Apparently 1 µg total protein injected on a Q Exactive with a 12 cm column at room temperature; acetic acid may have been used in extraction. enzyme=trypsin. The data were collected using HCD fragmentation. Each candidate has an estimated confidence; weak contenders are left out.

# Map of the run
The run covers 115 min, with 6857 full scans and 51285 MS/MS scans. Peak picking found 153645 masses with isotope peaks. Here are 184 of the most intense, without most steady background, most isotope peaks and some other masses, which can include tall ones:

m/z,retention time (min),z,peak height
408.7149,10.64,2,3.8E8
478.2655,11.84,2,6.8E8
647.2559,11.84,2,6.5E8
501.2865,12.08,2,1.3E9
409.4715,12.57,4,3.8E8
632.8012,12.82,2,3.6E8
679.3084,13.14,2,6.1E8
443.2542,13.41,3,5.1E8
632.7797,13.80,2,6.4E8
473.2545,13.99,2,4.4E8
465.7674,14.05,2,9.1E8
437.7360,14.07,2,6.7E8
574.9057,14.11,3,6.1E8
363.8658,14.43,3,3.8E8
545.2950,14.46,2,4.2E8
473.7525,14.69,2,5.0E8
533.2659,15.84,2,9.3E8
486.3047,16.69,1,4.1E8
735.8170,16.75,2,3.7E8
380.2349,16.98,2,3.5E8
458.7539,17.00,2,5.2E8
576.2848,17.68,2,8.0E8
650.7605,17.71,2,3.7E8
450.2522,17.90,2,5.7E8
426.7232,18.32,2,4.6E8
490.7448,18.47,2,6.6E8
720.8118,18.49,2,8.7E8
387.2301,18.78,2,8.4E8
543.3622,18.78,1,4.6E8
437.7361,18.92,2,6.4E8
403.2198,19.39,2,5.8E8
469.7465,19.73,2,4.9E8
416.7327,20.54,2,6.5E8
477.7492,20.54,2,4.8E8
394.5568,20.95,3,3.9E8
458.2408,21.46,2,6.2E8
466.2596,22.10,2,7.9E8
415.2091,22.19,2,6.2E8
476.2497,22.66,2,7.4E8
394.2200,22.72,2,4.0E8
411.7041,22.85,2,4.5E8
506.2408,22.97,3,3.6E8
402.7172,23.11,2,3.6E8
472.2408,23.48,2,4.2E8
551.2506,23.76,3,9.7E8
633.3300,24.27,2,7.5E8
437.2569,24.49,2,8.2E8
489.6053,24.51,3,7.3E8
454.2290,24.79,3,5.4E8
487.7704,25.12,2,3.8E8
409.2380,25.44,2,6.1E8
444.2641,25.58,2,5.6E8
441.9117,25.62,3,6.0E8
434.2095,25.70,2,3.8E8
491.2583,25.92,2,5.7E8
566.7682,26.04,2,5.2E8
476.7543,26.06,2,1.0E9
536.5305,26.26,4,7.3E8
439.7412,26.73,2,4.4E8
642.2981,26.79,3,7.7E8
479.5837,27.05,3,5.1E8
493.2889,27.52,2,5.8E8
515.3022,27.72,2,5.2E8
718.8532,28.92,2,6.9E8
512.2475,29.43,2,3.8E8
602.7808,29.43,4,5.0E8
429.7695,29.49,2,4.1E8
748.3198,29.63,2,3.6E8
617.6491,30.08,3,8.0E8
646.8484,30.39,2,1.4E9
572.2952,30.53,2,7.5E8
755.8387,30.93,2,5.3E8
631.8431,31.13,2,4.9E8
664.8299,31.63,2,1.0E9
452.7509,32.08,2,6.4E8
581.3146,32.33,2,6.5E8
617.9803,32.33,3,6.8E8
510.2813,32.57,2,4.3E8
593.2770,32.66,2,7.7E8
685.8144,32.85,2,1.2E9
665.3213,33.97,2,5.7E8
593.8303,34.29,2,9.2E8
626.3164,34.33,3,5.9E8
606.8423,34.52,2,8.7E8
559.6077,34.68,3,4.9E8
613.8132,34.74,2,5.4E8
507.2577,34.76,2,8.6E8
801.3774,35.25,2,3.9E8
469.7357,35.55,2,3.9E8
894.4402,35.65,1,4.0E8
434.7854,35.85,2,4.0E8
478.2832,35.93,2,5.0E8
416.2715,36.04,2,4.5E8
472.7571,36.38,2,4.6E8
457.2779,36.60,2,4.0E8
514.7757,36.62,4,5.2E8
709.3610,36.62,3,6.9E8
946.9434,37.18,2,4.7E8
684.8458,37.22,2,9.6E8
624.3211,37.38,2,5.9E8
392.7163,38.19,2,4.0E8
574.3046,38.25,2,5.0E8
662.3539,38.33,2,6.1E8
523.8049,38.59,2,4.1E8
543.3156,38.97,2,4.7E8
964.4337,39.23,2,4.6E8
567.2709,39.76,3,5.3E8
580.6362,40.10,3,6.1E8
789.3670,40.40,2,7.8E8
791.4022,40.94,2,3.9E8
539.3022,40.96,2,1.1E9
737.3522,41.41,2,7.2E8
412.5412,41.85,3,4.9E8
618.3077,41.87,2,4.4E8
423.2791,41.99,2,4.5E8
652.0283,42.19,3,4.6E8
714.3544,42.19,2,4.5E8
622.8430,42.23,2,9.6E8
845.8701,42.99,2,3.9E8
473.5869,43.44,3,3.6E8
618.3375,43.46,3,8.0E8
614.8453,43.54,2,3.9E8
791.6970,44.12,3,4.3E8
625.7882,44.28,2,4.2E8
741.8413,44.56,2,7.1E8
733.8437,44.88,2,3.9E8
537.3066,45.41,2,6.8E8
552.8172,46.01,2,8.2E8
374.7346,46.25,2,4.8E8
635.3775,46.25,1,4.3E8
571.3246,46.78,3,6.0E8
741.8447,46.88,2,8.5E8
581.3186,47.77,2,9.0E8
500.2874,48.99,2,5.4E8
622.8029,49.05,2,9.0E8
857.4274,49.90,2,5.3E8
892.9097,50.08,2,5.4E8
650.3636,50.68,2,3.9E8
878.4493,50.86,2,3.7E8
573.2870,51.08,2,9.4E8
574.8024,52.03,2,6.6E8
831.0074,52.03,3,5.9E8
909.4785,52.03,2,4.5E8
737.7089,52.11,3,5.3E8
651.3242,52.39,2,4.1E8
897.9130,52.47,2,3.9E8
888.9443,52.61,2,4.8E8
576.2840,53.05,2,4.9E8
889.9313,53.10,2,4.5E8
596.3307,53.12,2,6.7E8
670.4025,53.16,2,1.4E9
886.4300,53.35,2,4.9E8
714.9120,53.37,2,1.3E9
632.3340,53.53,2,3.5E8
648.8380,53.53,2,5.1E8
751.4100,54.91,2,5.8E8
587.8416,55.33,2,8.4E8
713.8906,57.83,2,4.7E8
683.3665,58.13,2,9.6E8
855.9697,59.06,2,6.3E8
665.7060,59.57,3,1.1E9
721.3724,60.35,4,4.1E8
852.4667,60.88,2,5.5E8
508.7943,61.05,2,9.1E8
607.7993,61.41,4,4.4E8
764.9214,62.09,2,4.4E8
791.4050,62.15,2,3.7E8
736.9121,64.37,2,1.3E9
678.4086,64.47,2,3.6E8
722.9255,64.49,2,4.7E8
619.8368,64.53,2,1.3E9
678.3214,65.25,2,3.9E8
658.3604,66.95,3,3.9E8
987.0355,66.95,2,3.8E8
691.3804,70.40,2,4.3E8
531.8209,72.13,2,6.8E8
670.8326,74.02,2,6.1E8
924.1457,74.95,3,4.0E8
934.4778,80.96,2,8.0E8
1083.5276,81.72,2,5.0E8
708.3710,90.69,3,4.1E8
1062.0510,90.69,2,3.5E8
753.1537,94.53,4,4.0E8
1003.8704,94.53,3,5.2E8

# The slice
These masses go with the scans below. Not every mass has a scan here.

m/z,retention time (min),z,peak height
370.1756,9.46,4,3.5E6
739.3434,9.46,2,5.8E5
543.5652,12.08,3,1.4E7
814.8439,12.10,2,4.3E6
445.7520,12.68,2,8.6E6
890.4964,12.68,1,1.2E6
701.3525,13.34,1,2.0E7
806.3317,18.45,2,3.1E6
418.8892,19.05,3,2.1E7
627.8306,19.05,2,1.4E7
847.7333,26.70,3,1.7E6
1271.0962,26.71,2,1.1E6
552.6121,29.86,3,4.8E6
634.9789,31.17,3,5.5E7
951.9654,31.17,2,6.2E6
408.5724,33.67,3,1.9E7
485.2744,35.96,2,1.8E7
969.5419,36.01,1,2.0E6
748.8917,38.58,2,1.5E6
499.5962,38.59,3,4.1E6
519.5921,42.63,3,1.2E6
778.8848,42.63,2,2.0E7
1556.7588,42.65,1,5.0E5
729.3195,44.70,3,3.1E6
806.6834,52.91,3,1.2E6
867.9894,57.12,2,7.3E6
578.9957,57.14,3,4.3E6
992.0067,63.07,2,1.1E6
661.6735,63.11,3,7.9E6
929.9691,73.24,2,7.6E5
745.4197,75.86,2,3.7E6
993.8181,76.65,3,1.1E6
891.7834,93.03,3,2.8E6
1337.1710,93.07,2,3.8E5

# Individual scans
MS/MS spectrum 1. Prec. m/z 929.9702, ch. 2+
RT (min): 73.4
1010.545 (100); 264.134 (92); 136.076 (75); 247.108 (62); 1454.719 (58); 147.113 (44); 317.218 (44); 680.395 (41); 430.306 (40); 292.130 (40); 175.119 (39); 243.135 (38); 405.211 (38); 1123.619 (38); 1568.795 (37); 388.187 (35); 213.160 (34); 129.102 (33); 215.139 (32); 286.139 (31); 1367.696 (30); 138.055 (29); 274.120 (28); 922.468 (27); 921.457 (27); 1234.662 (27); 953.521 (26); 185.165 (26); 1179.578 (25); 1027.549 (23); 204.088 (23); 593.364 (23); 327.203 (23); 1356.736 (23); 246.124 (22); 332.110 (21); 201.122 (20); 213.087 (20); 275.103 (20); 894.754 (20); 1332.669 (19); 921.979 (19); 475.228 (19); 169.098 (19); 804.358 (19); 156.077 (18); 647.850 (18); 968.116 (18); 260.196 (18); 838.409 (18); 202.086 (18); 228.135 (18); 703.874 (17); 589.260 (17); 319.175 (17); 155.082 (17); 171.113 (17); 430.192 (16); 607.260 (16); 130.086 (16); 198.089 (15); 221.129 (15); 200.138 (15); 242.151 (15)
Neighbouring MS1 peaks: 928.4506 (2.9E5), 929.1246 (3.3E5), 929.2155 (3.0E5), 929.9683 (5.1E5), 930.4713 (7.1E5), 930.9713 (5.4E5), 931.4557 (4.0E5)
Peak assignments:
| m/z | ion |
|---|---|
| 147.11 | y1 +K |
| 260.20 | y2 +L |
| 317.22 | y3 +G |
| 430.31 | y4 +L |
| 593.36 | y5 +Y |
| 680.40 | y6 +S |
| 953.52 | y8 +C[Carbamidomethyl]L |
| 1010.55 | y9 +G |
| 1123.62 | y10 +L |
| 1367.70 | y12 +DE |
| 1454.72 | y13 +S |
| 292.13 | b2 +QY |
| 405.21 | b3 +L |
| 129.10 | y1-18 |
| 130.09 | y1-17 |
| 1234.66 | y11-18 |
| 274.12 | b2-18 |
| 275.10 | b2-17 |
| 388.19 | b3-17 |
| 475.23 | b4-17 |
| 589.26 | b5-18 |
| 264.13 | a2 |
| 921.46 | prec-17(2+) |
| 171.11 | int LG |
| 201.12 | int LS |
| 215.14 | int EL-28 |
| 243.14 | int EL |
| 332.11 | int SDE |
| 136.08 | immonium Y |
Rank 1: QYLSDELGC[Carbamidomethyl]LSYLGLK (confidence 99%)

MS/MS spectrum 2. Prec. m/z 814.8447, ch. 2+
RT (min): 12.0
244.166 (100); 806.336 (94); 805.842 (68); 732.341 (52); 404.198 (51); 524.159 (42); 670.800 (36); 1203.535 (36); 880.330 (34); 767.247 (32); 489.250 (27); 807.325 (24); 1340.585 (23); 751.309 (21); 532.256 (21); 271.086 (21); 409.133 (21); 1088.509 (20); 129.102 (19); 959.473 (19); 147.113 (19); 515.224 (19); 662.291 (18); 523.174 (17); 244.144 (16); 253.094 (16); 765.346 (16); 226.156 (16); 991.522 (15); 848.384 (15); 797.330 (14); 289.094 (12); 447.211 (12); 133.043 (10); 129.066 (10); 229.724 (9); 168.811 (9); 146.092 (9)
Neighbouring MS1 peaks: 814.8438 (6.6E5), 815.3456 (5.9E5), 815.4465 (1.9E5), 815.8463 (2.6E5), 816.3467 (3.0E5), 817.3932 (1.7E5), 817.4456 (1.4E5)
Peak assignments:
| m/z | ion |
|---|---|
| 147.11 | y1 +K |
| 244.17 | y2 +P |
| 404.20 | y3 +C[Carbamidomethyl] |
| 532.26 | y4 +Q |
| 732.34 | y6 +AE |
| 959.47 | y8 +NI |
| 1088.51 | y9 +E |
| 1203.54 | y10 +D |
| 1340.59 | y11 +H |
| 670.80 | y11(2+) |
| 289.09 | b2 +QC[Carbamidomethyl] |
| 129.10 | y1-18 |
| 226.16 | y2-18 |
| 515.22 | y4-17 |
| 662.29 | y11-17(2+) |
| 271.09 | b2-18 |
| 409.13 | b3-17 |
| 523.17 | b4-18 |
| 524.16 | b4-17 |
| 767.25 | b6-17 |
| 880.33 | b7-17 |
| 805.84 | prec-18(2+) |
| 806.34 | prec-17(2+) |
| 253.09 | int HD |
| 133.04 | immonium C(cam) |
Rank 1: QC[Carbamidomethyl]HDENIAEQC[Carbamidomethyl]PK (confidence 99%)

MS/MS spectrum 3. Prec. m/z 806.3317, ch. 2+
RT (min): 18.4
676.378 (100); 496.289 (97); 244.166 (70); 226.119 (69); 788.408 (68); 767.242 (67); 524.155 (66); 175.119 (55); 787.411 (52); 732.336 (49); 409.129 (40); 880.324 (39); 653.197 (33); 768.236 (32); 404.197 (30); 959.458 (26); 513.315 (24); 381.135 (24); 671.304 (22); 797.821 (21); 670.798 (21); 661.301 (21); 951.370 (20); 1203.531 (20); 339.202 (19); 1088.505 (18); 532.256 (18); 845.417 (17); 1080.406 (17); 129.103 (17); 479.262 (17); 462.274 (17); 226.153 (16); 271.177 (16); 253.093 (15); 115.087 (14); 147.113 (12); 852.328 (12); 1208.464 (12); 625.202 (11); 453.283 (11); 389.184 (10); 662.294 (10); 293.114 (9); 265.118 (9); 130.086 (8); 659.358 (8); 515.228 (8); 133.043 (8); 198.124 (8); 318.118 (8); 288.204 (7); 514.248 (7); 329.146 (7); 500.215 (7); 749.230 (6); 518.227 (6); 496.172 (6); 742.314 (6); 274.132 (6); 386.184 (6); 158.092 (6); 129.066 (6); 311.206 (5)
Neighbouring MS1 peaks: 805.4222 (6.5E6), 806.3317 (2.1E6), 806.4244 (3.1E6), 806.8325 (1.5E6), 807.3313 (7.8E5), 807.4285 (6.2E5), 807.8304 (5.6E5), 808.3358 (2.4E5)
Compared with scan 2, the neutral mass is about 17.03 Da lighter. Shared peaks include scan 2's y2, y3, y4, y6, y8, y9, y10 and y11(2+).
Peak assignments:
| m/z | ion |
|---|---|
| 147.11 | y1 +K |
| 244.17 | y2 +P |
| 404.20 | y3 +C[Carbamidomethyl] |
| 532.26 | y4 +Q |
| 661.30 | y5 +E |
| 732.34 | y6 +A |
| 845.42 | y7 +I |
| 959.46 | y8 +N |
| 1088.51 | y9 +E |
| 1203.53 | y10 +D |
| 670.80 | y11(2+) +H |
| 409.13 | b3 +[Gln->pyro-Glu]-QC[Carbamidomethyl]H |
| 524.16 | b4 +D |
| 653.20 | b5 +E |
| 767.24 | b6 +N |
| 880.32 | b7 +I |
| 951.37 | b8 +A |
| 1080.41 | b9 +E |
| 1208.46 | b10 +Q |
| 129.10 | y1-18 |
| 130.09 | y1-17 |
| 226.15 | y2-18 |
| 386.18 | y3-18 |
| 514.25 | y4-18 |
| 515.23 | y4-17 |
| 749.23 | b6-18 |
| 381.14 | a3 |
| 625.20 | a5 |
| 852.33 | a7 |
| 797.82 | prec-17(2+) |
| 253.09 | int HD |
| 329.15 | int AEQ |
| 133.04 | immonium C(cam) |
| 671.30 | y11(2+)+i |
Rank 1: [Gln->pyro-Glu]-QC[Carbamidomethyl]HDENIAEQC[Carbamidomethyl]PK (confidence 99%)

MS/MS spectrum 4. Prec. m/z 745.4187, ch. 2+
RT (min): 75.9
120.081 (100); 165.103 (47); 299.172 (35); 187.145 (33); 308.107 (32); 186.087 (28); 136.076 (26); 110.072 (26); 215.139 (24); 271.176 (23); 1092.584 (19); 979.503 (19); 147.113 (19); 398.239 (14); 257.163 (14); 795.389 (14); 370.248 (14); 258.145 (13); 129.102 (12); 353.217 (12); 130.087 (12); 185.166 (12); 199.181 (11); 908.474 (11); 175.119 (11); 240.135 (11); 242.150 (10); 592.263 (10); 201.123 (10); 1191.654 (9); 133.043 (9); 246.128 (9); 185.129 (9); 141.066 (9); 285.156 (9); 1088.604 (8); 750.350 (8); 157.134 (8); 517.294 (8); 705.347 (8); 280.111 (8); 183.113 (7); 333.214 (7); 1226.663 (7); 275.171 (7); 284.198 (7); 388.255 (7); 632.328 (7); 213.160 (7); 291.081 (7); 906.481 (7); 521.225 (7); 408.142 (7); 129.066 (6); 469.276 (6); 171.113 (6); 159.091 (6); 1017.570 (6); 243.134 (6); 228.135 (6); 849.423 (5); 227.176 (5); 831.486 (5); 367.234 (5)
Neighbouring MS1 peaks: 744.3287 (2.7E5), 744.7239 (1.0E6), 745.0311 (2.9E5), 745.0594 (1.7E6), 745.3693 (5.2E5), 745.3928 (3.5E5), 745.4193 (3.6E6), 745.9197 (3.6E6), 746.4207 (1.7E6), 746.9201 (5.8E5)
Peak assignments:
| m/z | ion |
|---|---|
| 147.11 | y1 +K |
| 275.17 | y2 +Q |
| 388.26 | y3 +I |
| 517.29 | y4 +E |
| 632.33 | y5 +D |
| 795.39 | y6 +Y |
| 908.47 | y7 +I |
| 979.50 | y8 +A |
| 1092.58 | y9 +L |
| 1191.65 | y10 +V |
| 186.09 | b3 +GGA |
| 299.17 | b4 +L |
| 398.24 | b5 +V |
| 129.10 | y1-18 |
| 130.09 | y1-17 |
| 257.16 | y2-18 |
| 258.15 | y2-17 |
| 271.18 | a4 |
| 242.15 | int GAL |
| 284.20 | int ALV |
| 408.14 | int YDE |
| 521.23 | int IYDE |
| 136.08 | immonium Y |
Rank 1: GGALVLAIYDEIQK (confidence 99%)

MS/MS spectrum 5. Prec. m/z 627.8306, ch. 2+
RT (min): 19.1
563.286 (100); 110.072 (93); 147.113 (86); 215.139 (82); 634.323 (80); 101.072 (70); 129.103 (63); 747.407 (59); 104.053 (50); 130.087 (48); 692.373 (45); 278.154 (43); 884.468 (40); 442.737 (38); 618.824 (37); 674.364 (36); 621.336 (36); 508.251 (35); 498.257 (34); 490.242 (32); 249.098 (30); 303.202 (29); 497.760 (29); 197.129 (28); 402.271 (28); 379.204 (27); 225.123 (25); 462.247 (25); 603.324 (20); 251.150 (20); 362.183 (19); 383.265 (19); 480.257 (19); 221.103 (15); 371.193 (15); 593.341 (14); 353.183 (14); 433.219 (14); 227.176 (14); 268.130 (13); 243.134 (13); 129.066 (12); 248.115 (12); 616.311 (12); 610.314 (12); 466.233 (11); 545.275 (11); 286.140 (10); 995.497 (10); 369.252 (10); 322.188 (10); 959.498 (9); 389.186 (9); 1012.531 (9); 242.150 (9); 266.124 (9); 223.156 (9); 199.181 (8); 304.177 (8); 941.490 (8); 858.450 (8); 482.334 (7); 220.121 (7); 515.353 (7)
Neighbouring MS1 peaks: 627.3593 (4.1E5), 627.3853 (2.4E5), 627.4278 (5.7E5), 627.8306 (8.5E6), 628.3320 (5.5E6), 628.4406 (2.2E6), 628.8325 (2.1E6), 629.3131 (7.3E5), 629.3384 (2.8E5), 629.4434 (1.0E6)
Peak assignments:
| m/z | ion |
|---|---|
| 147.11 | y1 +K |
| 278.15 | y2 +M |
| 379.20 | y3 +T |
| 466.23 | y4 +S |
| 563.29 | y5 +P |
| 634.32 | y6 +A |
| 747.41 | y7 +L |
| 884.47 | y8 +H |
| 442.74 | y8(2+) |
| 1012.53 | y9 +Q |
| 243.13 | b2 +EI |
| 371.19 | b3 +Q |
| 508.25 | b4 +H |
| 621.34 | b5 +L |
| 692.37 | b6 +A |
| 129.10 | y1-18 |
| 130.09 | y1-17 |
| 545.28 | y5-18 |
| 616.31 | y6-18 |
| 995.50 | y9-17 |
| 497.76 | y9-18(2+) |
| 498.26 | y9-17(2+) |
| 225.12 | b2-18 |
| 353.18 | b3-18 |
| 490.24 | b4-18 |
| 603.32 | b5-18 |
| 674.36 | b6-18 |
| 858.45 | b8-18 |
| 959.50 | b9-18 |
| 215.14 | a2 |
| 480.26 | a4 |
| 593.34 | a5 |
| 618.82 | prec-18(2+) |
| 223.16 | int HL-28 |
| 242.15 | int IQ |
| 251.15 | int HL |
| 266.12 | int QH |
| 268.13 | int PST-18 |
| 286.14 | int PST |
| 322.19 | int HLA |
| 101.07 | immonium Q |
| 104.05 | immonium M |
| 110.07 | immonium H |
Rank 1: EIQHLAPSTMK (confidence 99%)

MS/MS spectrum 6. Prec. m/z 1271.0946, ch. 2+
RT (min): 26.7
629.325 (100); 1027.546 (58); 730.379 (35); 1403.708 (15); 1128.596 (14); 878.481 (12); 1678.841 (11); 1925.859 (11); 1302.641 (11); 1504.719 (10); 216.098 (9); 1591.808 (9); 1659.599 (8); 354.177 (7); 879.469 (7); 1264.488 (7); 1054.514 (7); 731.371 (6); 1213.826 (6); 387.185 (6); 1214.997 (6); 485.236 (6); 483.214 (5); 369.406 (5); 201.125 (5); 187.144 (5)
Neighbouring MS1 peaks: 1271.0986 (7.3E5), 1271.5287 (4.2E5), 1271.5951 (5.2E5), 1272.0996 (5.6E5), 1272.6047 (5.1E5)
Peak assignments:
| m/z | ion |
|---|---|
| 629.33 | y5 |
| 730.38 | y6 +T |
| 1027.55 | y9 +PSL |
| 1128.60 | y10 +T |
| 1302.64 | y12 +SS |
| 1403.71 | y13 +T |
| 1504.72 | y14 +T |
| 1591.81 | y15 +S |
| 1678.84 | y16 +S |
| 201.13 | b2 +SL |
| 387.19 | y3-17 |
| 485.24 | b5-18 |
| 216.10 | int SQ |
| 354.18 | int PQQ |
Rank 1: SLSQSSSDASSTTSSTPSLTPQQEK (confidence 90%)

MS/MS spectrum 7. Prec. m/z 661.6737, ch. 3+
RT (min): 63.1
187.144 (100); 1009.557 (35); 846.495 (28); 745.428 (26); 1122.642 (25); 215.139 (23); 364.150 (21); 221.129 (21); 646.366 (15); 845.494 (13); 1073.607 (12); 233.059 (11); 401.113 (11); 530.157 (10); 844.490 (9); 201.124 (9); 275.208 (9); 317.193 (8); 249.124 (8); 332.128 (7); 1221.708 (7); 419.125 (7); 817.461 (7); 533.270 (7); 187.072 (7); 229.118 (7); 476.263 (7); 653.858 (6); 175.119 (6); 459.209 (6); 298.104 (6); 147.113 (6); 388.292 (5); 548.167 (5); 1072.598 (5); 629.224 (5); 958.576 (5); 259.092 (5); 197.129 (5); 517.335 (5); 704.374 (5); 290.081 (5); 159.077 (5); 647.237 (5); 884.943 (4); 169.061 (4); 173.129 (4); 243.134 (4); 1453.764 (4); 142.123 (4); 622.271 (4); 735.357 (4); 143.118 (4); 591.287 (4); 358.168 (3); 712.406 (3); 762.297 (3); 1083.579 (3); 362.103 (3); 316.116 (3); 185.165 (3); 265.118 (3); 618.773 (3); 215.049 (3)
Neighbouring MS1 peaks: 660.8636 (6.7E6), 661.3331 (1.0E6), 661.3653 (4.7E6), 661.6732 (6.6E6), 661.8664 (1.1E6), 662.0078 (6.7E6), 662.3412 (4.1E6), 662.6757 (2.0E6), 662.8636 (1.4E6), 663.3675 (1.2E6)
Peak assignments:
| m/z | ion |
|---|---|
| 147.11 | y1 +K |
| 275.21 | y2 +K |
| 388.29 | y3 +I |
| 517.34 | y4 +E |
| 846.50 | y7 +TVE |
| 1009.56 | y8 +Y |
| 1122.64 | y9 +L |
| 1221.71 | y10 +V |
| 1453.76 | y12 +CE |
| 884.94 | y15(2+) +EGE |
| 215.14 | b2 +TL |
| 762.30 | b7 |
| 197.13 | b2-18 |
| 187.14 | a2 |
| 159.08 | int EG-28 |
| 169.06 | int EG-18 |
| 173.13 | int TV-28 |
| 187.07 | int EG |
| 201.12 | int TV |
| 215.05 | int EC-18 |
| 229.12 | int EV |
| 233.06 | int EC |
| 243.13 | int LE |
| 259.09 | int EE |
| 265.12 | int YT |
| 290.08 | int GEC |
| 298.10 | int EGE-18 |
| 316.12 | int EGE |
| 332.13 | int CEV |
| 362.10 | int ECE |
| 419.13 | int EGEC |
| 459.21 | int TVEE |
Rank 1: TLEGECEVLYTVEEIKK (confidence 99%)

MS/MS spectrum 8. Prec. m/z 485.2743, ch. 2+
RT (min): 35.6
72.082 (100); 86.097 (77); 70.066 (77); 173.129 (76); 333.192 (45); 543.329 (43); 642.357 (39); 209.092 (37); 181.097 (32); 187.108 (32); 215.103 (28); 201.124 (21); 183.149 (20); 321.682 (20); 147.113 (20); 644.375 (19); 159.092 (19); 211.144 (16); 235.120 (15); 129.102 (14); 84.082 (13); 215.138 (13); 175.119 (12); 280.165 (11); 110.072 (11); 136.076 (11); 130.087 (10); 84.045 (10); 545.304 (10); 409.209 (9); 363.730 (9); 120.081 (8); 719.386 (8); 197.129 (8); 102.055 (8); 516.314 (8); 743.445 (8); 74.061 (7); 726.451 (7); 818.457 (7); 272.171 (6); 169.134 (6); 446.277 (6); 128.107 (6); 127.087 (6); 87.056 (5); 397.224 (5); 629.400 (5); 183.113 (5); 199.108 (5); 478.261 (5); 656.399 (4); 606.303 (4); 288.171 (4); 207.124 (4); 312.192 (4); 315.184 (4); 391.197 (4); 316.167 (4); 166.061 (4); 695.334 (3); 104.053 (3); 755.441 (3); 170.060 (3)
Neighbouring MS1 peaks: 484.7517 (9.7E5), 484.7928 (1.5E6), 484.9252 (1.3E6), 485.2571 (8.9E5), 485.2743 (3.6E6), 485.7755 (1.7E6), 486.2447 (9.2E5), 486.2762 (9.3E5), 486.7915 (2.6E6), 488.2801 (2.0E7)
Peak assignments:
| m/z | ion |
|---|---|
| 147.11 | y1 +K |
| 333.19 | y2 +W |
| 446.28 | y3 +I |
| 543.33 | y4 +P |
| 272.17 | y4(2+) |
| 644.38 | y5 +T |
| 743.45 | y6 +V |
| 129.10 | y1-18 |
| 130.09 | y1-17 |
| 315.18 | y2-18 |
| 316.17 | y2-17 |
| 209.09 | b2-18 |
| 409.21 | b4-18 |
| 102.06 | a1 |
| 199.11 | a2 |
| 169.13 | int PV-28 |
| 173.13 | int VT-28 |
| 183.11 | int VT-18 |
| 183.15 | int PI-28 |
| 197.13 | int PV |
| 201.12 | int VT |
| 211.14 | int PI |
| 312.19 | int TPI |
| 397.22 | int PIW |
| 70.07 | immonium P |
| 72.08 | immonium V |
| 74.06 | immonium T |
| 84.05 | immonium E-18 |
| 84.08 | immonium K-17 |
| 86.10 | immonium L/I |
| 159.09 | immonium W |
Rank 1: EPVTPIWK (confidence 99%)

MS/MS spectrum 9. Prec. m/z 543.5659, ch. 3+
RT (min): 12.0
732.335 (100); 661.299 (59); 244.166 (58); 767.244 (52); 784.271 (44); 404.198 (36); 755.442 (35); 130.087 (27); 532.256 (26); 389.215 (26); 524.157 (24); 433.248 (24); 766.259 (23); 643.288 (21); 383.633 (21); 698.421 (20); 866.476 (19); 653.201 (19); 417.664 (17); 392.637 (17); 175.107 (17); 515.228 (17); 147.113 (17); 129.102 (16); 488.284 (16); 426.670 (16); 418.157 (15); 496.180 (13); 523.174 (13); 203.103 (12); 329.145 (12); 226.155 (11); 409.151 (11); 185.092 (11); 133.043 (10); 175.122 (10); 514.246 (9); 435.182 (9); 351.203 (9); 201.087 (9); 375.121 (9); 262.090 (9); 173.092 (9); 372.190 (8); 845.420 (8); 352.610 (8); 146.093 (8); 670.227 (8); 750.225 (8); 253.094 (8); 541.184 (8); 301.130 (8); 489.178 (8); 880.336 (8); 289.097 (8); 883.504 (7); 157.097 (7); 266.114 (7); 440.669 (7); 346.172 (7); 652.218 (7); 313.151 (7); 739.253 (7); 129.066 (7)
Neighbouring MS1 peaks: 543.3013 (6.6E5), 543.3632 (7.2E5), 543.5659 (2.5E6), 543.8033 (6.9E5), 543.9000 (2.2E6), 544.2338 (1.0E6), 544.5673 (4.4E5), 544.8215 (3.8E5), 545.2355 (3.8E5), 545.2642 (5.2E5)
Same neutral mass as scan 2, in a different charge state and at about the same time. Recurring here: scan 2's b2, y1, y2, y3, y4 and y6.
Peak assignments:
| m/z | ion |
|---|---|
| 147.11 | y1 +K |
| 244.17 | y2 +P |
| 404.20 | y3 +C[Carbamidomethyl] |
| 532.26 | y4 +Q |
| 661.30 | y5 +E |
| 732.34 | y6 +A |
| 845.42 | y7 +I |
| 289.10 | b2 +QC[Carbamidomethyl] |
| 541.18 | b4 +HD |
| 670.23 | b5 +E |
| 784.27 | b6 +N |
| 392.64 | b6(2+) |
| 129.10 | y1-18 |
| 130.09 | y1-17 |
| 226.16 | y2-18 |
| 514.25 | y4-18 |
| 515.23 | y4-17 |
| 643.29 | y5-18 |
| 523.17 | b4-18 |
| 524.16 | b4-17 |
| 262.09 | b4-18(2+) |
| 652.22 | b5-18 |
| 653.20 | b5-17 |
| 766.26 | b6-18 |
| 767.24 | b6-17 |
| 383.63 | b6-18(2+) |
| 440.67 | b7-17(2+) |
| 173.09 | int AE-28 |
| 201.09 | int AE |
| 253.09 | int HD |
| 329.15 | int AEQ |
| 489.18 | int AEQC[Carbamidomethyl] |
| 496.18 | int HDEN |
| 133.04 | immonium C(cam) |
Rank 1: QC[Carbamidomethyl]HDENIAEQC[Carbamidomethyl]PK (confidence 99%)

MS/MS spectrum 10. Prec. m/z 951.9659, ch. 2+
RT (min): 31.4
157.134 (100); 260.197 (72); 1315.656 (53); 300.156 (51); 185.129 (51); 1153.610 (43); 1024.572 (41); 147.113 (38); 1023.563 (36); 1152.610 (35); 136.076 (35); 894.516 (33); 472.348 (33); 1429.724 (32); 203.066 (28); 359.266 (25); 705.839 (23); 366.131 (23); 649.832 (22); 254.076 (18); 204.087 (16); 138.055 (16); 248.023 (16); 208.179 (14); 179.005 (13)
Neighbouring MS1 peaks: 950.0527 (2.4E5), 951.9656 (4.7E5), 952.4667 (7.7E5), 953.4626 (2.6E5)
Peak assignments:
| m/z | ion |
|---|---|
| 147.11 | y1 +K |
| 260.20 | y2 +I |
| 359.27 | y3 +V |
| 472.35 | y4 +L |
| 894.52 | y8 |
| 1023.56 | y9 +E |
| 1152.61 | y10 +E |
| 1315.66 | y11 +Y |
| 185.13 | b2 +AI |
| 300.16 | b3 +D |
| 157.13 | a2 |
| 203.07 | int DS |
| 136.08 | immonium Y |
| 1024.57 | y9+i |
| 1153.61 | y10+i |
Rank 1: AIDSSNYEENNGHLVIK (confidence 99%)

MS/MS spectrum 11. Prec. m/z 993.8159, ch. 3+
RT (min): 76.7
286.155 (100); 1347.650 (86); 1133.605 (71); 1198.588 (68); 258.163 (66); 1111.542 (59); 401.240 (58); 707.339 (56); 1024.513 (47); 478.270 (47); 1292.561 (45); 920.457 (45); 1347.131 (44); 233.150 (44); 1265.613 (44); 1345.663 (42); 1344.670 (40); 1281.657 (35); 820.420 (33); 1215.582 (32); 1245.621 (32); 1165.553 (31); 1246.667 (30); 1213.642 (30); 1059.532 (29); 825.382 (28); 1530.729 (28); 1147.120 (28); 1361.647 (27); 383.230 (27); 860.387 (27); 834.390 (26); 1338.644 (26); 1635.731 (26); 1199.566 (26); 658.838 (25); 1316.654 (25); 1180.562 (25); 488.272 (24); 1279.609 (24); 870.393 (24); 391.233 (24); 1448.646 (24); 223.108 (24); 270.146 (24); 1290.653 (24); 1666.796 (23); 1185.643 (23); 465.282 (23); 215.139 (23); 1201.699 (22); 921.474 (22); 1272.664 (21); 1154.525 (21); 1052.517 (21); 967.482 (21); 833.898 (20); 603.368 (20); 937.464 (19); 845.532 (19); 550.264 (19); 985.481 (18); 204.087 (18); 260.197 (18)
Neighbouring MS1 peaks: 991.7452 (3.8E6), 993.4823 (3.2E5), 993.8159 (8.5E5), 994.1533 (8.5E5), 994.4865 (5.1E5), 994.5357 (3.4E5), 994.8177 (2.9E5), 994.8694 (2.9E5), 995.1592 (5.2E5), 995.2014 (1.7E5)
Peak assignments:
| m/z | ion |
|---|---|
| 260.20 | y2 +IK |
| 391.23 | y3 +M |
| 478.27 | y4 +S |
| 707.34 | y6 +ND |
| 820.42 | y7 +I |
| 967.48 | y8 +F |
| 1024.51 | y9 +G |
| 1111.54 | y10 +S |
| 1198.59 | y11 +S |
| 1361.65 | y12 +Y |
| 1448.65 | y13 +S |
| 1165.55 | y20(2+) |
| 1265.61 | y22(2+) +TV |
| 1347.13 | y23(2+) +Y |
| 286.16 | b2 +VW |
| 550.26 | b4 +YT |
| 920.46 | b7 +VDR |
| 1213.64 | b10 +PPV |
| 1344.67 | b11 +M |
| 1530.73 | b12 +W |
| 1180.56 | y11-18 |
| 1338.64 | y23-17(2+) |
| 258.16 | a2 |
| 1185.64 | a10 |
| 1345.66 | b11+i |
Rank 1: VWYTVDRPPVMWSYSSGFINDSMIK as its M+1 isotope (confidence 99%)

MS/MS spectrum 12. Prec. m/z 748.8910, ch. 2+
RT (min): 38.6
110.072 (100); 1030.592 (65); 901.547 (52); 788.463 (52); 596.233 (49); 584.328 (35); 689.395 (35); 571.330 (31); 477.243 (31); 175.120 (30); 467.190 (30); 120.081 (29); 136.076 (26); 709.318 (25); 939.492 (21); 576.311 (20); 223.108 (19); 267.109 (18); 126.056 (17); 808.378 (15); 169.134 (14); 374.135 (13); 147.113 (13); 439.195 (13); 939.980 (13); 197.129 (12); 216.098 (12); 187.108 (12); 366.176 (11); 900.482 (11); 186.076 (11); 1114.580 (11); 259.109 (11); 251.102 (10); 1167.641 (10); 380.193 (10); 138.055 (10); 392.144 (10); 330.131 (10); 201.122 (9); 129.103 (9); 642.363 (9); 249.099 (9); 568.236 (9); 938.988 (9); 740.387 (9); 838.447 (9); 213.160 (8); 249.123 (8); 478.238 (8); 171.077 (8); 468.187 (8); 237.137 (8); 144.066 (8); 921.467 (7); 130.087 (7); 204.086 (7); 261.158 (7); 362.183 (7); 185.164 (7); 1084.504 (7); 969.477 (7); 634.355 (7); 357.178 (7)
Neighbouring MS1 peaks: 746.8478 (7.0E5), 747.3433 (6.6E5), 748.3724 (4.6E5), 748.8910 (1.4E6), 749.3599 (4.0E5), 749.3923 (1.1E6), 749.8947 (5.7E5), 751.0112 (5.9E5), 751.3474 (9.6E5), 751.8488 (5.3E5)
Peak assignments:
| m/z | ion |
|---|---|
| 175.12 | y1 +R |
| 477.24 | y5 |
| 576.31 | y6 +V |
| 689.40 | y7 +L |
| 788.46 | y8 +V |
| 901.55 | y9 +I |
| 1030.59 | y10 +E |
| 1167.64 | y11 +H |
| 584.33 | y11(2+) |
| 330.13 | b3 +DDV |
| 467.19 | b4 +H |
| 596.23 | b5 +E |
| 709.32 | b6 +I |
| 808.38 | b7 +V |
| 921.47 | b8 +L |
| 439.20 | a4 |
| 568.24 | a5 |
| 185.16 | int IV-28 |
| 213.16 | int IV |
| 237.14 | int VH |
| 249.10 | int HE-18 |
| 267.11 | int HE |
| 362.18 | int HEI-18 |
| 366.18 | int VHE |
| 380.19 | int HEI |
| 110.07 | immonium H |
Rank 1: DDVHEIVLVGGSTR (confidence 99%)

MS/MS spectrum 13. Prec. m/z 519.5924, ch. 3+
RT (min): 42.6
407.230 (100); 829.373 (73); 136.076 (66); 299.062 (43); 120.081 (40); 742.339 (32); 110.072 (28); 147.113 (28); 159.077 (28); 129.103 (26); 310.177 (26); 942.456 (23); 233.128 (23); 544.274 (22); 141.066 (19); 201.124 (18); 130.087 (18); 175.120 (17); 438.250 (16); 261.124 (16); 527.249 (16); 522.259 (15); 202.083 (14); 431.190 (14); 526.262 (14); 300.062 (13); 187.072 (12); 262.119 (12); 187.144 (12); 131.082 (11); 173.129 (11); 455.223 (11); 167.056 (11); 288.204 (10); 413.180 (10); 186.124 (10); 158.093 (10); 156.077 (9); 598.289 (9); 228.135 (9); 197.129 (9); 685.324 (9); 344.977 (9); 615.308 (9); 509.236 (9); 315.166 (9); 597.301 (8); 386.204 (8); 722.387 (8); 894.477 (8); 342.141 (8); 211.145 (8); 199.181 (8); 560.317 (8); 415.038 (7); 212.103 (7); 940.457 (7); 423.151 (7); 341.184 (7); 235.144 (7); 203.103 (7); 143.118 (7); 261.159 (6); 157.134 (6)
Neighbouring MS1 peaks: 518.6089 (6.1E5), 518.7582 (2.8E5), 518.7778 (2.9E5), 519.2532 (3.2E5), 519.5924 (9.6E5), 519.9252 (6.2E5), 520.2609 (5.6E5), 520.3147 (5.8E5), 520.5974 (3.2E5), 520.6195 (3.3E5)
Peak assignments:
| m/z | ion |
|---|---|
| 147.11 | y1 +K |
| 310.18 | y2 +Y |
| 407.23 | y3 +P |
| 522.26 | y4 +D |
| 685.32 | y5 +Y |
| 742.34 | y6 +G |
| 829.37 | y7 +S |
| 942.46 | y8 +I |
| 159.08 | b2 +AS |
| 431.19 | b5 +ASN |
| 544.27 | b6 +L |
| 615.31 | b7 +A |
| 129.10 | y1-18 |
| 130.09 | y1-17 |
| 141.07 | b2-18 |
| 212.10 | b3-18 |
| 413.18 | b5-18 |
| 526.26 | b6-18 |
| 527.25 | b6-17 |
| 597.30 | b7-18 |
| 598.29 | b7-17 |
| 131.08 | a2 |
| 173.13 | int IS-28 |
| 201.12 | int IS |
| 202.08 | int SN |
| 228.14 | int NL |
| 233.13 | int PY-28 |
| 261.12 | int PY |
| 315.17 | int SNL |
| 386.20 | int ASNL |
| 423.15 | int SGYD |
| 136.08 | immonium Y |
Rank 1: ASASNLAISGYDPYK (confidence 99%)

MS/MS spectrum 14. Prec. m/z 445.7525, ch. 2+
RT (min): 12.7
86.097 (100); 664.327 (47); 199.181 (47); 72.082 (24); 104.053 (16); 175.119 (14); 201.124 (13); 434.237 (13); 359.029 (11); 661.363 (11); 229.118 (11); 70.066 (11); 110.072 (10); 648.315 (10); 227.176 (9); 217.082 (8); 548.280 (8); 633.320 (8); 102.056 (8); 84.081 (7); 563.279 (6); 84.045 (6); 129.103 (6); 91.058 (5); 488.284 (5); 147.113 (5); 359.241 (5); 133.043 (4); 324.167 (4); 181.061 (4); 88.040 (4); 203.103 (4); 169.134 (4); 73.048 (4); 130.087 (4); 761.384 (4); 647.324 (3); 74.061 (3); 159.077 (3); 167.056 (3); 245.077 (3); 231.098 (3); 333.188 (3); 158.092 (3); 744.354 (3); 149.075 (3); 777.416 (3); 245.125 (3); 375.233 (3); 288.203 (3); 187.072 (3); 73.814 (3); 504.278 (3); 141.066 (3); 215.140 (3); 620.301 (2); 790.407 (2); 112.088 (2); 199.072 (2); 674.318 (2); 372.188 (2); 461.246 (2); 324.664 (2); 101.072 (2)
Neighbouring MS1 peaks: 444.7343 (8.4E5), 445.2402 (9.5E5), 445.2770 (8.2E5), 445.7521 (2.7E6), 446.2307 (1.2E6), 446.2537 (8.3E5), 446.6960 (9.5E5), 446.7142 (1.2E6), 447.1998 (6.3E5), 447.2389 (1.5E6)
Peak assignments:
| m/z | ion |
|---|---|
| 175.12 | y1 +R |
| 333.19 | y3 +AS |
| 434.24 | y4 +T |
| 563.28 | y5 +E |
| 664.33 | y6 +T |
| 777.42 | y7 +I |
| 227.18 | b2 +LI |
| 158.09 | y1-17 |
| 245.13 | y2-17 |
| 199.18 | a2 |
| 141.07 | int AS-18 |
| 159.08 | int AS |
| 203.10 | int TE-28 |
| 215.14 | int IT |
| 231.10 | int TE |
| 74.06 | immonium T |
| 84.05 | immonium E-18 |
| 86.10 | immonium L/I |
| 102.06 | immonium E |
| 112.09 | immonium R-17 |
Rank 1: LITETASR (confidence 99%)

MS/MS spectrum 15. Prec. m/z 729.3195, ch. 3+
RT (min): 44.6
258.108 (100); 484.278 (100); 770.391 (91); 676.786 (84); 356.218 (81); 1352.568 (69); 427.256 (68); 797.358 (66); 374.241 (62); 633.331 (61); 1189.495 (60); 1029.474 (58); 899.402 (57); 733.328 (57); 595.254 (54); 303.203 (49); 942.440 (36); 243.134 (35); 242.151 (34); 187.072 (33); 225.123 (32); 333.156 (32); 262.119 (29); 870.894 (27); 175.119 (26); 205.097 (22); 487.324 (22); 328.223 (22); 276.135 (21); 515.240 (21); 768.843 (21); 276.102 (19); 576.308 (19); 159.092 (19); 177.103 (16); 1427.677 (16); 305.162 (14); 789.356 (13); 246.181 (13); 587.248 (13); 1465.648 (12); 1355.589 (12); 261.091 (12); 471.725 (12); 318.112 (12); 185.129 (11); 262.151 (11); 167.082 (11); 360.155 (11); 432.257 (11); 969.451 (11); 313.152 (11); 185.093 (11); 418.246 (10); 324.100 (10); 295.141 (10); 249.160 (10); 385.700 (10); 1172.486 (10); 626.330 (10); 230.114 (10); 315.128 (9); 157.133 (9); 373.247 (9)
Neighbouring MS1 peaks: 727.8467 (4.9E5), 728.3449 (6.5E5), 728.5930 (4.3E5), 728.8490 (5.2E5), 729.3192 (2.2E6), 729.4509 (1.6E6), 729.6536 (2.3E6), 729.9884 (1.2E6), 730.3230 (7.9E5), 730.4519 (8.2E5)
Peak assignments:
| m/z | ion |
|---|---|
| 175.12 | y1 +R |
| 262.15 | y2 +S |
| 432.26 | y4 +GL |
| 576.31 | y6 +GS |
| 633.33 | y7 +G |
| 770.39 | y8 +H |
| 385.70 | y8(2+) |
| 942.44 | y10 +GD |
| 471.73 | y10(2+) |
| 1029.47 | y11 +S |
| 515.24 | y11(2+) |
| 1189.50 | y12 +C[Carbamidomethyl] |
| 595.25 | y12(2+) |
| 1352.57 | y13 +Y |
| 676.79 | y13(2+) |
| 1465.65 | y14 +I |
| 733.33 | y14(2+) |
| 768.84 | y15(2+) +A |
| 797.36 | y16(2+) +G |
| 870.89 | y17(2+) +F |
| 899.40 | y18(2+) +G |
| 258.11 | b3 +AGE |
| 1172.49 | y12-17 |
| 230.11 | a3 |
| 157.13 | int AI-28 |
| 177.10 | int GF-28 |
| 185.13 | int AI |
| 187.07 | int GE |
| 205.10 | int GF |
| 242.15 | int GAI |
| 261.09 | int EM |
| 262.12 | int GFG |
| 276.14 | int FGA |
| 318.11 | int GEM |
| 324.10 | int YC[Carbamidomethyl] |
| 333.16 | int GFGA |
Rank 1: AGEMGFGAIYC[Carbamidomethyl]SGDHGGSGLSR (confidence 99%)

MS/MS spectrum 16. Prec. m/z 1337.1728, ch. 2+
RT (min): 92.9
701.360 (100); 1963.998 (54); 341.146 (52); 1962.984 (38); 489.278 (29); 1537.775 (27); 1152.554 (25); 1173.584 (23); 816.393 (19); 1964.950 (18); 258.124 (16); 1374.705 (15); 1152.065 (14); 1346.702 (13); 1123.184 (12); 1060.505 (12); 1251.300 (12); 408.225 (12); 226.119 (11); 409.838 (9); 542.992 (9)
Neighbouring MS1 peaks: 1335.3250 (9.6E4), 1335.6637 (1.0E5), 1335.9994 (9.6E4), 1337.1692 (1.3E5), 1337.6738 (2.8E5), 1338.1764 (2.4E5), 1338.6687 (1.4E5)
Peak assignments:
| m/z | ion |
|---|---|
| 489.28 | y4 |
| 701.36 | y6 +PD |
| 816.39 | y7 +D |
| 1060.51 | y9 +MI |
| 1173.58 | y10 +L |
| 1962.98 | y17 |
| 1152.07 | y21(2+) |
| 258.12 | b2 +WA |
| 226.12 | int PGA |
| 341.15 | int PGAD |
| 1964.00 | y17+i |
Rank 1: WALPGADPESIYTVLMIDPDNLSR (confidence 90%)

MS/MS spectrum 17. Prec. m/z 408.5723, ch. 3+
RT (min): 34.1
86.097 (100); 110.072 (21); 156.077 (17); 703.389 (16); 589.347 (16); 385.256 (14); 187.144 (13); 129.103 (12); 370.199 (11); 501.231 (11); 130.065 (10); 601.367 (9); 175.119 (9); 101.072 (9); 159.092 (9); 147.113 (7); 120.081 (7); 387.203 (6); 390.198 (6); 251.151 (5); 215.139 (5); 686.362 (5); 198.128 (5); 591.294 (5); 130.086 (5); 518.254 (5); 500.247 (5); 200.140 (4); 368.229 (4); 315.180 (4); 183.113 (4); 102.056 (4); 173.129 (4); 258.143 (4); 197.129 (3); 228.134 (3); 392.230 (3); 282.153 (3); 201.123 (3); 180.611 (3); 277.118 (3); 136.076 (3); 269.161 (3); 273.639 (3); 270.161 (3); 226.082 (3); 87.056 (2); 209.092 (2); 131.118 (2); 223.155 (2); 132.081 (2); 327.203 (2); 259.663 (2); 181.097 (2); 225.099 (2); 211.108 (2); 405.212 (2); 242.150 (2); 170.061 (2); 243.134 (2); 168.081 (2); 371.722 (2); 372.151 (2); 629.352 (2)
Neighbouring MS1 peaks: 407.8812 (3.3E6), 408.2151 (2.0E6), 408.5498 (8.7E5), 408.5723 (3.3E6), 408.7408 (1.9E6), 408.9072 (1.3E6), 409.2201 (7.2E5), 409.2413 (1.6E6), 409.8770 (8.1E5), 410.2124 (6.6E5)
Peak assignments:
| m/z | ion |
|---|---|
| 156.08 | y1 +H |
| 269.16 | y2 +I |
| 251.15 | b2 +HI |
| 629.35 | b5 +HLQ |
| 315.18 | b5(2+) |
| 371.72 | b6(2+) +L |
| 370.20 | b3-18 |
| 223.16 | a2 |
| 327.20 | int LVN |
| 86.10 | immonium L/I |
| 87.06 | immonium N |
| 101.07 | immonium Q |
| 110.07 | immonium H |
Rank 1: HIHLQLVNIH (confidence 55%) or none of these (confidence 45%)

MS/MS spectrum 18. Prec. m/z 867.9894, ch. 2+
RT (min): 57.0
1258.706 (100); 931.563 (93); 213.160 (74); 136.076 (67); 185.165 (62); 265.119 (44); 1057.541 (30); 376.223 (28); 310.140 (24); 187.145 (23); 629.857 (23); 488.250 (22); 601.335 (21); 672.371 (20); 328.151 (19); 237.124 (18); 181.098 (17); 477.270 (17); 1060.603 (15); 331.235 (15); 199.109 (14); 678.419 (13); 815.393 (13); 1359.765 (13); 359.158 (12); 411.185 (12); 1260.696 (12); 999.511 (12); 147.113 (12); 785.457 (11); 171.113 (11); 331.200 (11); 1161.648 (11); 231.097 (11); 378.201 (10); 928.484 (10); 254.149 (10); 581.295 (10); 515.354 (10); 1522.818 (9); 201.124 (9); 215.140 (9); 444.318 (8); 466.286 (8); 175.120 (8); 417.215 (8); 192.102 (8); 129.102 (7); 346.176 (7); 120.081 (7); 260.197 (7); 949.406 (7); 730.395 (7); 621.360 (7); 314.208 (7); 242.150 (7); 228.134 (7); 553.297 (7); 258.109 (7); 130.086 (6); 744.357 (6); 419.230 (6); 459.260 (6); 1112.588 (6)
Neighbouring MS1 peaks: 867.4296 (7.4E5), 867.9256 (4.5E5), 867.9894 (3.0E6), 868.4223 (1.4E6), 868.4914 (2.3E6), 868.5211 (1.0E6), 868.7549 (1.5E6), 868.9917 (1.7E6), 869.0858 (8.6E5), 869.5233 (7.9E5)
Peak assignments:
| m/z | ion |
|---|---|
| 147.11 | y1 +K |
| 260.20 | y2 +I |
| 331.24 | y3 +A |
| 444.32 | y4 +I |
| 515.35 | y5 +A |
| 678.42 | y6 +Y |
| 931.56 | y9 +PGV |
| 466.29 | y9(2+) |
| 1060.60 | y10 +E |
| 1161.65 | y11 +T |
| 1258.71 | y12 +P |
| 629.86 | y12(2+) |
| 1359.77 | y13 +T |
| 1522.82 | y14 +Y |
| 213.16 | b2 +VL |
| 376.22 | b3 +Y |
| 477.27 | b4 +T |
| 129.10 | y1-18 |
| 130.09 | y1-17 |
| 314.21 | y3-17 |
| 459.26 | b4-18 |
| 185.17 | a2 |
| 171.11 | int TP-28 |
| 181.10 | int TP-18 |
| 199.11 | int TP |
| 231.10 | int TE |
| 237.12 | int YT-28 |
| 254.15 | int PGV |
| 265.12 | int YT |
| 310.14 | int PTE-18 |
| 328.15 | int PTE |
| 378.20 | int LYT |
| 417.22 | int PGVY |
| 419.23 | int YAIA |
| 488.25 | int PGVYA |
| 581.30 | int PTEPGV |
| 601.34 | int PGVYAI |
| 136.08 | immonium Y |
Rank 1: VLYTPTEPGVYAIAIK (confidence 99%)

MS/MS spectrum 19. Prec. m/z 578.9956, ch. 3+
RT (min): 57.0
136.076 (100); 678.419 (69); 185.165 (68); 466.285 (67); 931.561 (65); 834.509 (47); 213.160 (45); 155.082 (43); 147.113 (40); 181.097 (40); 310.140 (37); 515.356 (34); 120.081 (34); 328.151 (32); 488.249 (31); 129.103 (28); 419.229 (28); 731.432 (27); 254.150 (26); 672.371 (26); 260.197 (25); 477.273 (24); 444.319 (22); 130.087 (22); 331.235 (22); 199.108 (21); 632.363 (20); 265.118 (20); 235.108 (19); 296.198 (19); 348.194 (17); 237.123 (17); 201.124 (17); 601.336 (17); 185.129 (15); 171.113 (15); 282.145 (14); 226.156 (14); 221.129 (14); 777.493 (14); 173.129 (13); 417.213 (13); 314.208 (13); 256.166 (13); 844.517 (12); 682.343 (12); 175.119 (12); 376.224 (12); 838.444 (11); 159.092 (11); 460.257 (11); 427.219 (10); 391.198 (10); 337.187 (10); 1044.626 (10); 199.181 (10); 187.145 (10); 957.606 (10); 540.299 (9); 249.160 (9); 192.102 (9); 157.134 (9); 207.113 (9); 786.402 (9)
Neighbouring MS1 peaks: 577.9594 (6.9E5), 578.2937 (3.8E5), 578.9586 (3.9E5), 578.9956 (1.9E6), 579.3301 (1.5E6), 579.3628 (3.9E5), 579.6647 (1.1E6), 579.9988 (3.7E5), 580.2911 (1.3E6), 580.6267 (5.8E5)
Same neutral mass as scan 18, at another charge and at about the same time. Recurring here: scan 18's y1, y2, y3, y4, y5, y6, y9 and y9(2+).
Peak assignments:
| m/z | ion |
|---|---|
| 147.11 | y1 +K |
| 260.20 | y2 +I |
| 331.24 | y3 +A |
| 444.32 | y4 +I |
| 515.36 | y5 +A |
| 678.42 | y6 +Y |
| 777.49 | y7 +V |
| 834.51 | y8 +G |
| 931.56 | y9 +P |
| 466.29 | y9(2+) |
| 213.16 | b2 +VL |
| 376.22 | b3 +Y |
| 477.27 | b4 +T |
| 129.10 | y1-18 |
| 130.09 | y1-17 |
| 314.21 | y3-17 |
| 786.40 | b7-18 |
| 185.17 | a2 |
| 155.08 | int PG |
| 157.13 | int AI-28 |
| 171.11 | int TP-28 |
| 181.10 | int TP-18 |
| 185.13 | int AI |
| 199.11 | int TP |
| 207.11 | int YA-28 |
| 235.11 | int YA |
| 237.12 | int YT-28 |
| 254.15 | int PGV |
| 256.17 | int AIA |
| 265.12 | int YT |
| 310.14 | int PTE-18 |
| 328.15 | int PTE |
| 348.19 | int YAI |
| 391.20 | int GVYA |
| 417.21 | int PGVY |
| 419.23 | int YAIA |
| 488.25 | int PGVYA |
| 601.34 | int PGVYAI |
| 136.08 | immonium Y |
Rank 1: VLYTPTEPGVYAIAIK (confidence 99%)
Another precursor seems to contribute: ISLLVGDVTIK, charge 2, m/z 579.36; its peaks: b2 201.12, y6 632.36, y7 731.43, y8 844.52, y9 957.61, y10 1044.63

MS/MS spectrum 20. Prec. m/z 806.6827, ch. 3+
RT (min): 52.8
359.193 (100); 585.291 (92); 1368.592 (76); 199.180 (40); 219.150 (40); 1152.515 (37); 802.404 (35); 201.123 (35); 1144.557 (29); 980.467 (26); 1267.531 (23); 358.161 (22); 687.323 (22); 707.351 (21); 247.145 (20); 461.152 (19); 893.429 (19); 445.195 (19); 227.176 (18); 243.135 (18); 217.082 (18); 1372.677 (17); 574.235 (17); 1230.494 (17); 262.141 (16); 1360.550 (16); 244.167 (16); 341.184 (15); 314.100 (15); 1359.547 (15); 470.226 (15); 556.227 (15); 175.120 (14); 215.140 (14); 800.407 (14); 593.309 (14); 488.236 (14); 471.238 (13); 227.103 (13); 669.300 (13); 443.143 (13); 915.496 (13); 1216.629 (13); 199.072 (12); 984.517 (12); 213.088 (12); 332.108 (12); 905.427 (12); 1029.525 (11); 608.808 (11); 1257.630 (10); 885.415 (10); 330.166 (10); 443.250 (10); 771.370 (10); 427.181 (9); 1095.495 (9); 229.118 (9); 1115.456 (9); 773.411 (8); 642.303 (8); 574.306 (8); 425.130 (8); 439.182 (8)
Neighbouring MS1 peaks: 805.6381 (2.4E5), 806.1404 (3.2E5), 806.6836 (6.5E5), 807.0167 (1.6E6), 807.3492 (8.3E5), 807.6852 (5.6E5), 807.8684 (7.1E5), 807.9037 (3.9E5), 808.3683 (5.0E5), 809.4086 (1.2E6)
Peak assignments:
| m/z | ion |
|---|---|
| 262.14 | y2 +DK |
| 359.19 | y3 +P |
| 488.24 | y4 +E |
| 585.29 | y5 +P |
| 771.37 | y6 +W |
| 885.42 | y7 +N |
| 1115.46 | y9 +DD |
| 1230.49 | y10 +D |
| 1359.55 | y11 +E |
| 227.18 | b2 +II |
| 687.32 | b6 |
| 800.41 | b7 +I |
| 341.18 | y3-18 |
| 470.23 | y4-18 |
| 199.18 | a2 |
| 314.10 | int EDS-18 |
| 330.17 | int SEI |
| 332.11 | int EDS |
| 358.16 | int IED |
| 439.18 | int PEPD |
| 445.20 | int IEDS |
| 461.15 | int EDSE |
| 1360.55 | y11+i |
Rank 1: IIEDSEIMQEDDDNWPEPDK (confidence 99%)

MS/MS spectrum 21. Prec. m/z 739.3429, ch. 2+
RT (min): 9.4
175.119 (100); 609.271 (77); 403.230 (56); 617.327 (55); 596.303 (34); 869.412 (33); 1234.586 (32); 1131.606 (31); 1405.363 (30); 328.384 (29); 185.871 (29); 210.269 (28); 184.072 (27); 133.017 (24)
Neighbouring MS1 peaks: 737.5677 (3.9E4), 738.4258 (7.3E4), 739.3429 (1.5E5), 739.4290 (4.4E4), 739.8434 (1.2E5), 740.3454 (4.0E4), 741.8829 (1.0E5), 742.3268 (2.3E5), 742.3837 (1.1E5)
Peak assignments:
| m/z | ion |
|---|---|
| 175.12 | y1 +R |
| 403.23 | y3 +LD |
| 617.33 | y5 +VD |
| 869.41 | y7 +HD |
| 609.27 | b5 |
Rank 1: AHREDHDVDLDR (confidence 90%)

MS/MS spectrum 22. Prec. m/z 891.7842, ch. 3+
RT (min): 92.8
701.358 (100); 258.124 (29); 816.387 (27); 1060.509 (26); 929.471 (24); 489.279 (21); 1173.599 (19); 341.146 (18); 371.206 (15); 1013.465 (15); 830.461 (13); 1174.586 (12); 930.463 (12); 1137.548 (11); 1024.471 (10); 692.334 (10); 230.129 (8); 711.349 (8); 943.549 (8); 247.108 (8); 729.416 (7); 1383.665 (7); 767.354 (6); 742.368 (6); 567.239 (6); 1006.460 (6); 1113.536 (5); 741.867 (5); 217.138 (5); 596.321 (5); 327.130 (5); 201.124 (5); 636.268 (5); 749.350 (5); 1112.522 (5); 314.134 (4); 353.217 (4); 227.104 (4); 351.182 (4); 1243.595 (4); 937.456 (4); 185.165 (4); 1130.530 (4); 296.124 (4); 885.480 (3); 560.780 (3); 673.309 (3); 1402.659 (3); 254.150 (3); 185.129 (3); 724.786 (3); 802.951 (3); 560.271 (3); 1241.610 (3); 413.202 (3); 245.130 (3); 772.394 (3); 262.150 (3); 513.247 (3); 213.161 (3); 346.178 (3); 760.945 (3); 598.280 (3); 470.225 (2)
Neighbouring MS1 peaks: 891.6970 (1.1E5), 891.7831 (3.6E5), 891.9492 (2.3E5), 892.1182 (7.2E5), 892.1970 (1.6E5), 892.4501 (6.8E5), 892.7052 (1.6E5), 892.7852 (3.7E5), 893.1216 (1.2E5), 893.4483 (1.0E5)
Same neutral mass as scan 16, at another charge and at about the same time. The peaks in common include scan 16's b2, y4, y6, y7, y9 and y10.
Peak assignments:
| m/z | ion |
|---|---|
| 262.15 | y2 +SR |
| 489.28 | y4 +NL |
| 701.36 | y6 +PD |
| 351.18 | y6(2+) |
| 816.39 | y7 +D |
| 929.47 | y8 +I |
| 1060.51 | y9 +M |
| 1173.60 | y10 +L |
| 258.12 | b2 +WA |
| 371.21 | b3 +L |
| 596.32 | b6 +PGA |
| 711.35 | b7 +D |
| 937.46 | b9 +PE |
| 1024.47 | b10 +S |
| 1137.55 | b11 +I |
| 1006.46 | b10-18 |
| 1383.67 | b13-18 |
| 230.13 | a2 |
| 185.13 | int AL |
| 185.17 | int VL-28 |
| 201.12 | int SI |
| 213.16 | int VL |
| 217.14 | int LM-28 |
| 227.10 | int PE |
| 245.13 | int LM |
| 296.12 | int PES-18 |
| 314.13 | int PES |
| 327.13 | int PDN |
| 341.15 | int PGAD |
| 567.24 | int PGADPE |
Rank 1: WALPGADPESIYTVLMIDPDNLSR (confidence 99%)

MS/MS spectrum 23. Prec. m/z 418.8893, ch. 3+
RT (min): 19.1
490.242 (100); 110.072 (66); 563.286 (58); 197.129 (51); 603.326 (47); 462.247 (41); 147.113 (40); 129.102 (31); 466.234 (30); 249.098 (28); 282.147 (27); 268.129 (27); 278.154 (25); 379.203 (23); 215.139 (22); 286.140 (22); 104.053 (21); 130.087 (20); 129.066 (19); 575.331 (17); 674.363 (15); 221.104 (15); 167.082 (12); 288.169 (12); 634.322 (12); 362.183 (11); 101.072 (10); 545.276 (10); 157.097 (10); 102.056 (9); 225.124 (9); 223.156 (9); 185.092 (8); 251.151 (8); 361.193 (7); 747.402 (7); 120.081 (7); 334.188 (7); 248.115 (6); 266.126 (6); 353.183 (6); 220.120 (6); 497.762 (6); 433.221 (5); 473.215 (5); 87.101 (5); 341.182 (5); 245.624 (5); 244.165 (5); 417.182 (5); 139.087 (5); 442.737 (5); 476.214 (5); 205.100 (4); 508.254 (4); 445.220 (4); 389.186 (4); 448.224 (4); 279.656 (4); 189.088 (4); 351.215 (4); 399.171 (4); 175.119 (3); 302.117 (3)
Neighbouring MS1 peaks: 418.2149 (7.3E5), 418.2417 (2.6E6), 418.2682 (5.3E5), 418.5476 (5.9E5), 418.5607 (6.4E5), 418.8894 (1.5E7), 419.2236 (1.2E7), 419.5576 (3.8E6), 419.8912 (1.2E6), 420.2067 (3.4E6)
The same neutral mass as scan 5, in a different charge state and at about the same time. Recurring here: that scan's y1, y2, y3, y4, y5, y6, y7 and y8(2+).
Peak assignments:
| m/z | ion |
|---|---|
| 147.11 | y1 +K |
| 278.15 | y2 +M |
| 379.20 | y3 +T |
| 466.23 | y4 +S |
| 563.29 | y5 +P |
| 282.15 | y5(2+) |
| 634.32 | y6 +A |
| 747.40 | y7 +L |
| 442.74 | y8(2+) +H |
| 508.25 | b4 |
| 129.10 | y1-18 |
| 130.09 | y1-17 |
| 361.19 | y3-18 |
| 448.22 | y4-18 |
| 545.28 | y5-18 |
| 497.76 | y9-18(2+) |
| 225.12 | b2-18 |
| 353.18 | b3-18 |
| 490.24 | b4-18 |
| 245.62 | b4-18(2+) |
| 603.33 | b5-18 |
| 674.36 | b6-18 |
| 102.06 | a1 |
| 215.14 | a2 |
| 157.10 | int PS-28 |
| 167.08 | int PS-18 |
| 185.09 | int PS |
| 189.09 | int ST |
| 223.16 | int HL-28 |
| 251.15 | int HL |
| 266.13 | int QH |
| 268.13 | int PST-18 |
| 286.14 | int PST |
| 417.18 | int PSTM |
| 101.07 | immonium Q |
| 104.05 | immonium M |
| 110.07 | immonium H |
Rank 1: EIQHLAPSTMK (confidence 99%)

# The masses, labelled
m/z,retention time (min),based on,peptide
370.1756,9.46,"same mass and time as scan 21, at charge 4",AHREDHDVDLDR
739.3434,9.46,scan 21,AHREDHDVDLDR
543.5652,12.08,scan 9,QC[Carbamidomethyl]HDENIAEQC[Carbamidomethyl]PK
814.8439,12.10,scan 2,QC[Carbamidomethyl]HDENIAEQC[Carbamidomethyl]PK
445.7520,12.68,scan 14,LITETASR
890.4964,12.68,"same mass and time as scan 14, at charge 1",LITETASR
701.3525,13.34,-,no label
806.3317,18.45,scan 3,[Gln->pyro-Glu]-QC[Carbamidomethyl]HDENIAEQC[Carbamidomethyl]PK
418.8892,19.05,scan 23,EIQHLAPSTMK
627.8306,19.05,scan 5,EIQHLAPSTMK
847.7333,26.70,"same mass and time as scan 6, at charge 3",SLSQSSSDASSTTSSTPSLTPQQEK
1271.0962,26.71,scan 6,SLSQSSSDASSTTSSTPSLTPQQEK
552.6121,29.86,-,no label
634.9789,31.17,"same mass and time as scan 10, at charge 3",AIDSSNYEENNGHLVIK
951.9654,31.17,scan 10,AIDSSNYEENNGHLVIK
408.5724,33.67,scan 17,HIHLQLVNIH (uncertain)
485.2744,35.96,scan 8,EPVTPIWK
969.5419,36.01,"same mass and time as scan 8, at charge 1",EPVTPIWK
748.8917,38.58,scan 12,DDVHEIVLVGGSTR
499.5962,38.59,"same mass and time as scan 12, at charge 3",DDVHEIVLVGGSTR
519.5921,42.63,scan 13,ASASNLAISGYDPYK
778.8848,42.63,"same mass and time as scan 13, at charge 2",ASASNLAISGYDPYK
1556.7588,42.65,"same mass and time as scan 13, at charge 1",ASASNLAISGYDPYK
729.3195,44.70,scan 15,AGEMGFGAIYC[Carbamidomethyl]SGDHGGSGLSR
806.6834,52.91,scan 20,IIEDSEIMQEDDDNWPEPDK
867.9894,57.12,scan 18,VLYTPTEPGVYAIAIK
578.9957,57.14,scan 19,VLYTPTEPGVYAIAIK
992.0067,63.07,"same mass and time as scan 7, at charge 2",TLEGECEVLYTVEEIKK
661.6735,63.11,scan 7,TLEGECEVLYTVEEIKK
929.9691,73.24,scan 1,QYLSDELGC[Carbamidomethyl]LSYLGLK
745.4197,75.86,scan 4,GGALVLAIYDEIQK
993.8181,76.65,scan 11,VWYTVDRPPVMWSYSSGFINDSMIK as its M+1 isotope
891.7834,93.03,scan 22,WALPGADPESIYTVLMIDPDNLSR
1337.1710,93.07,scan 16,WALPGADPESIYTVLMIDPDNLSR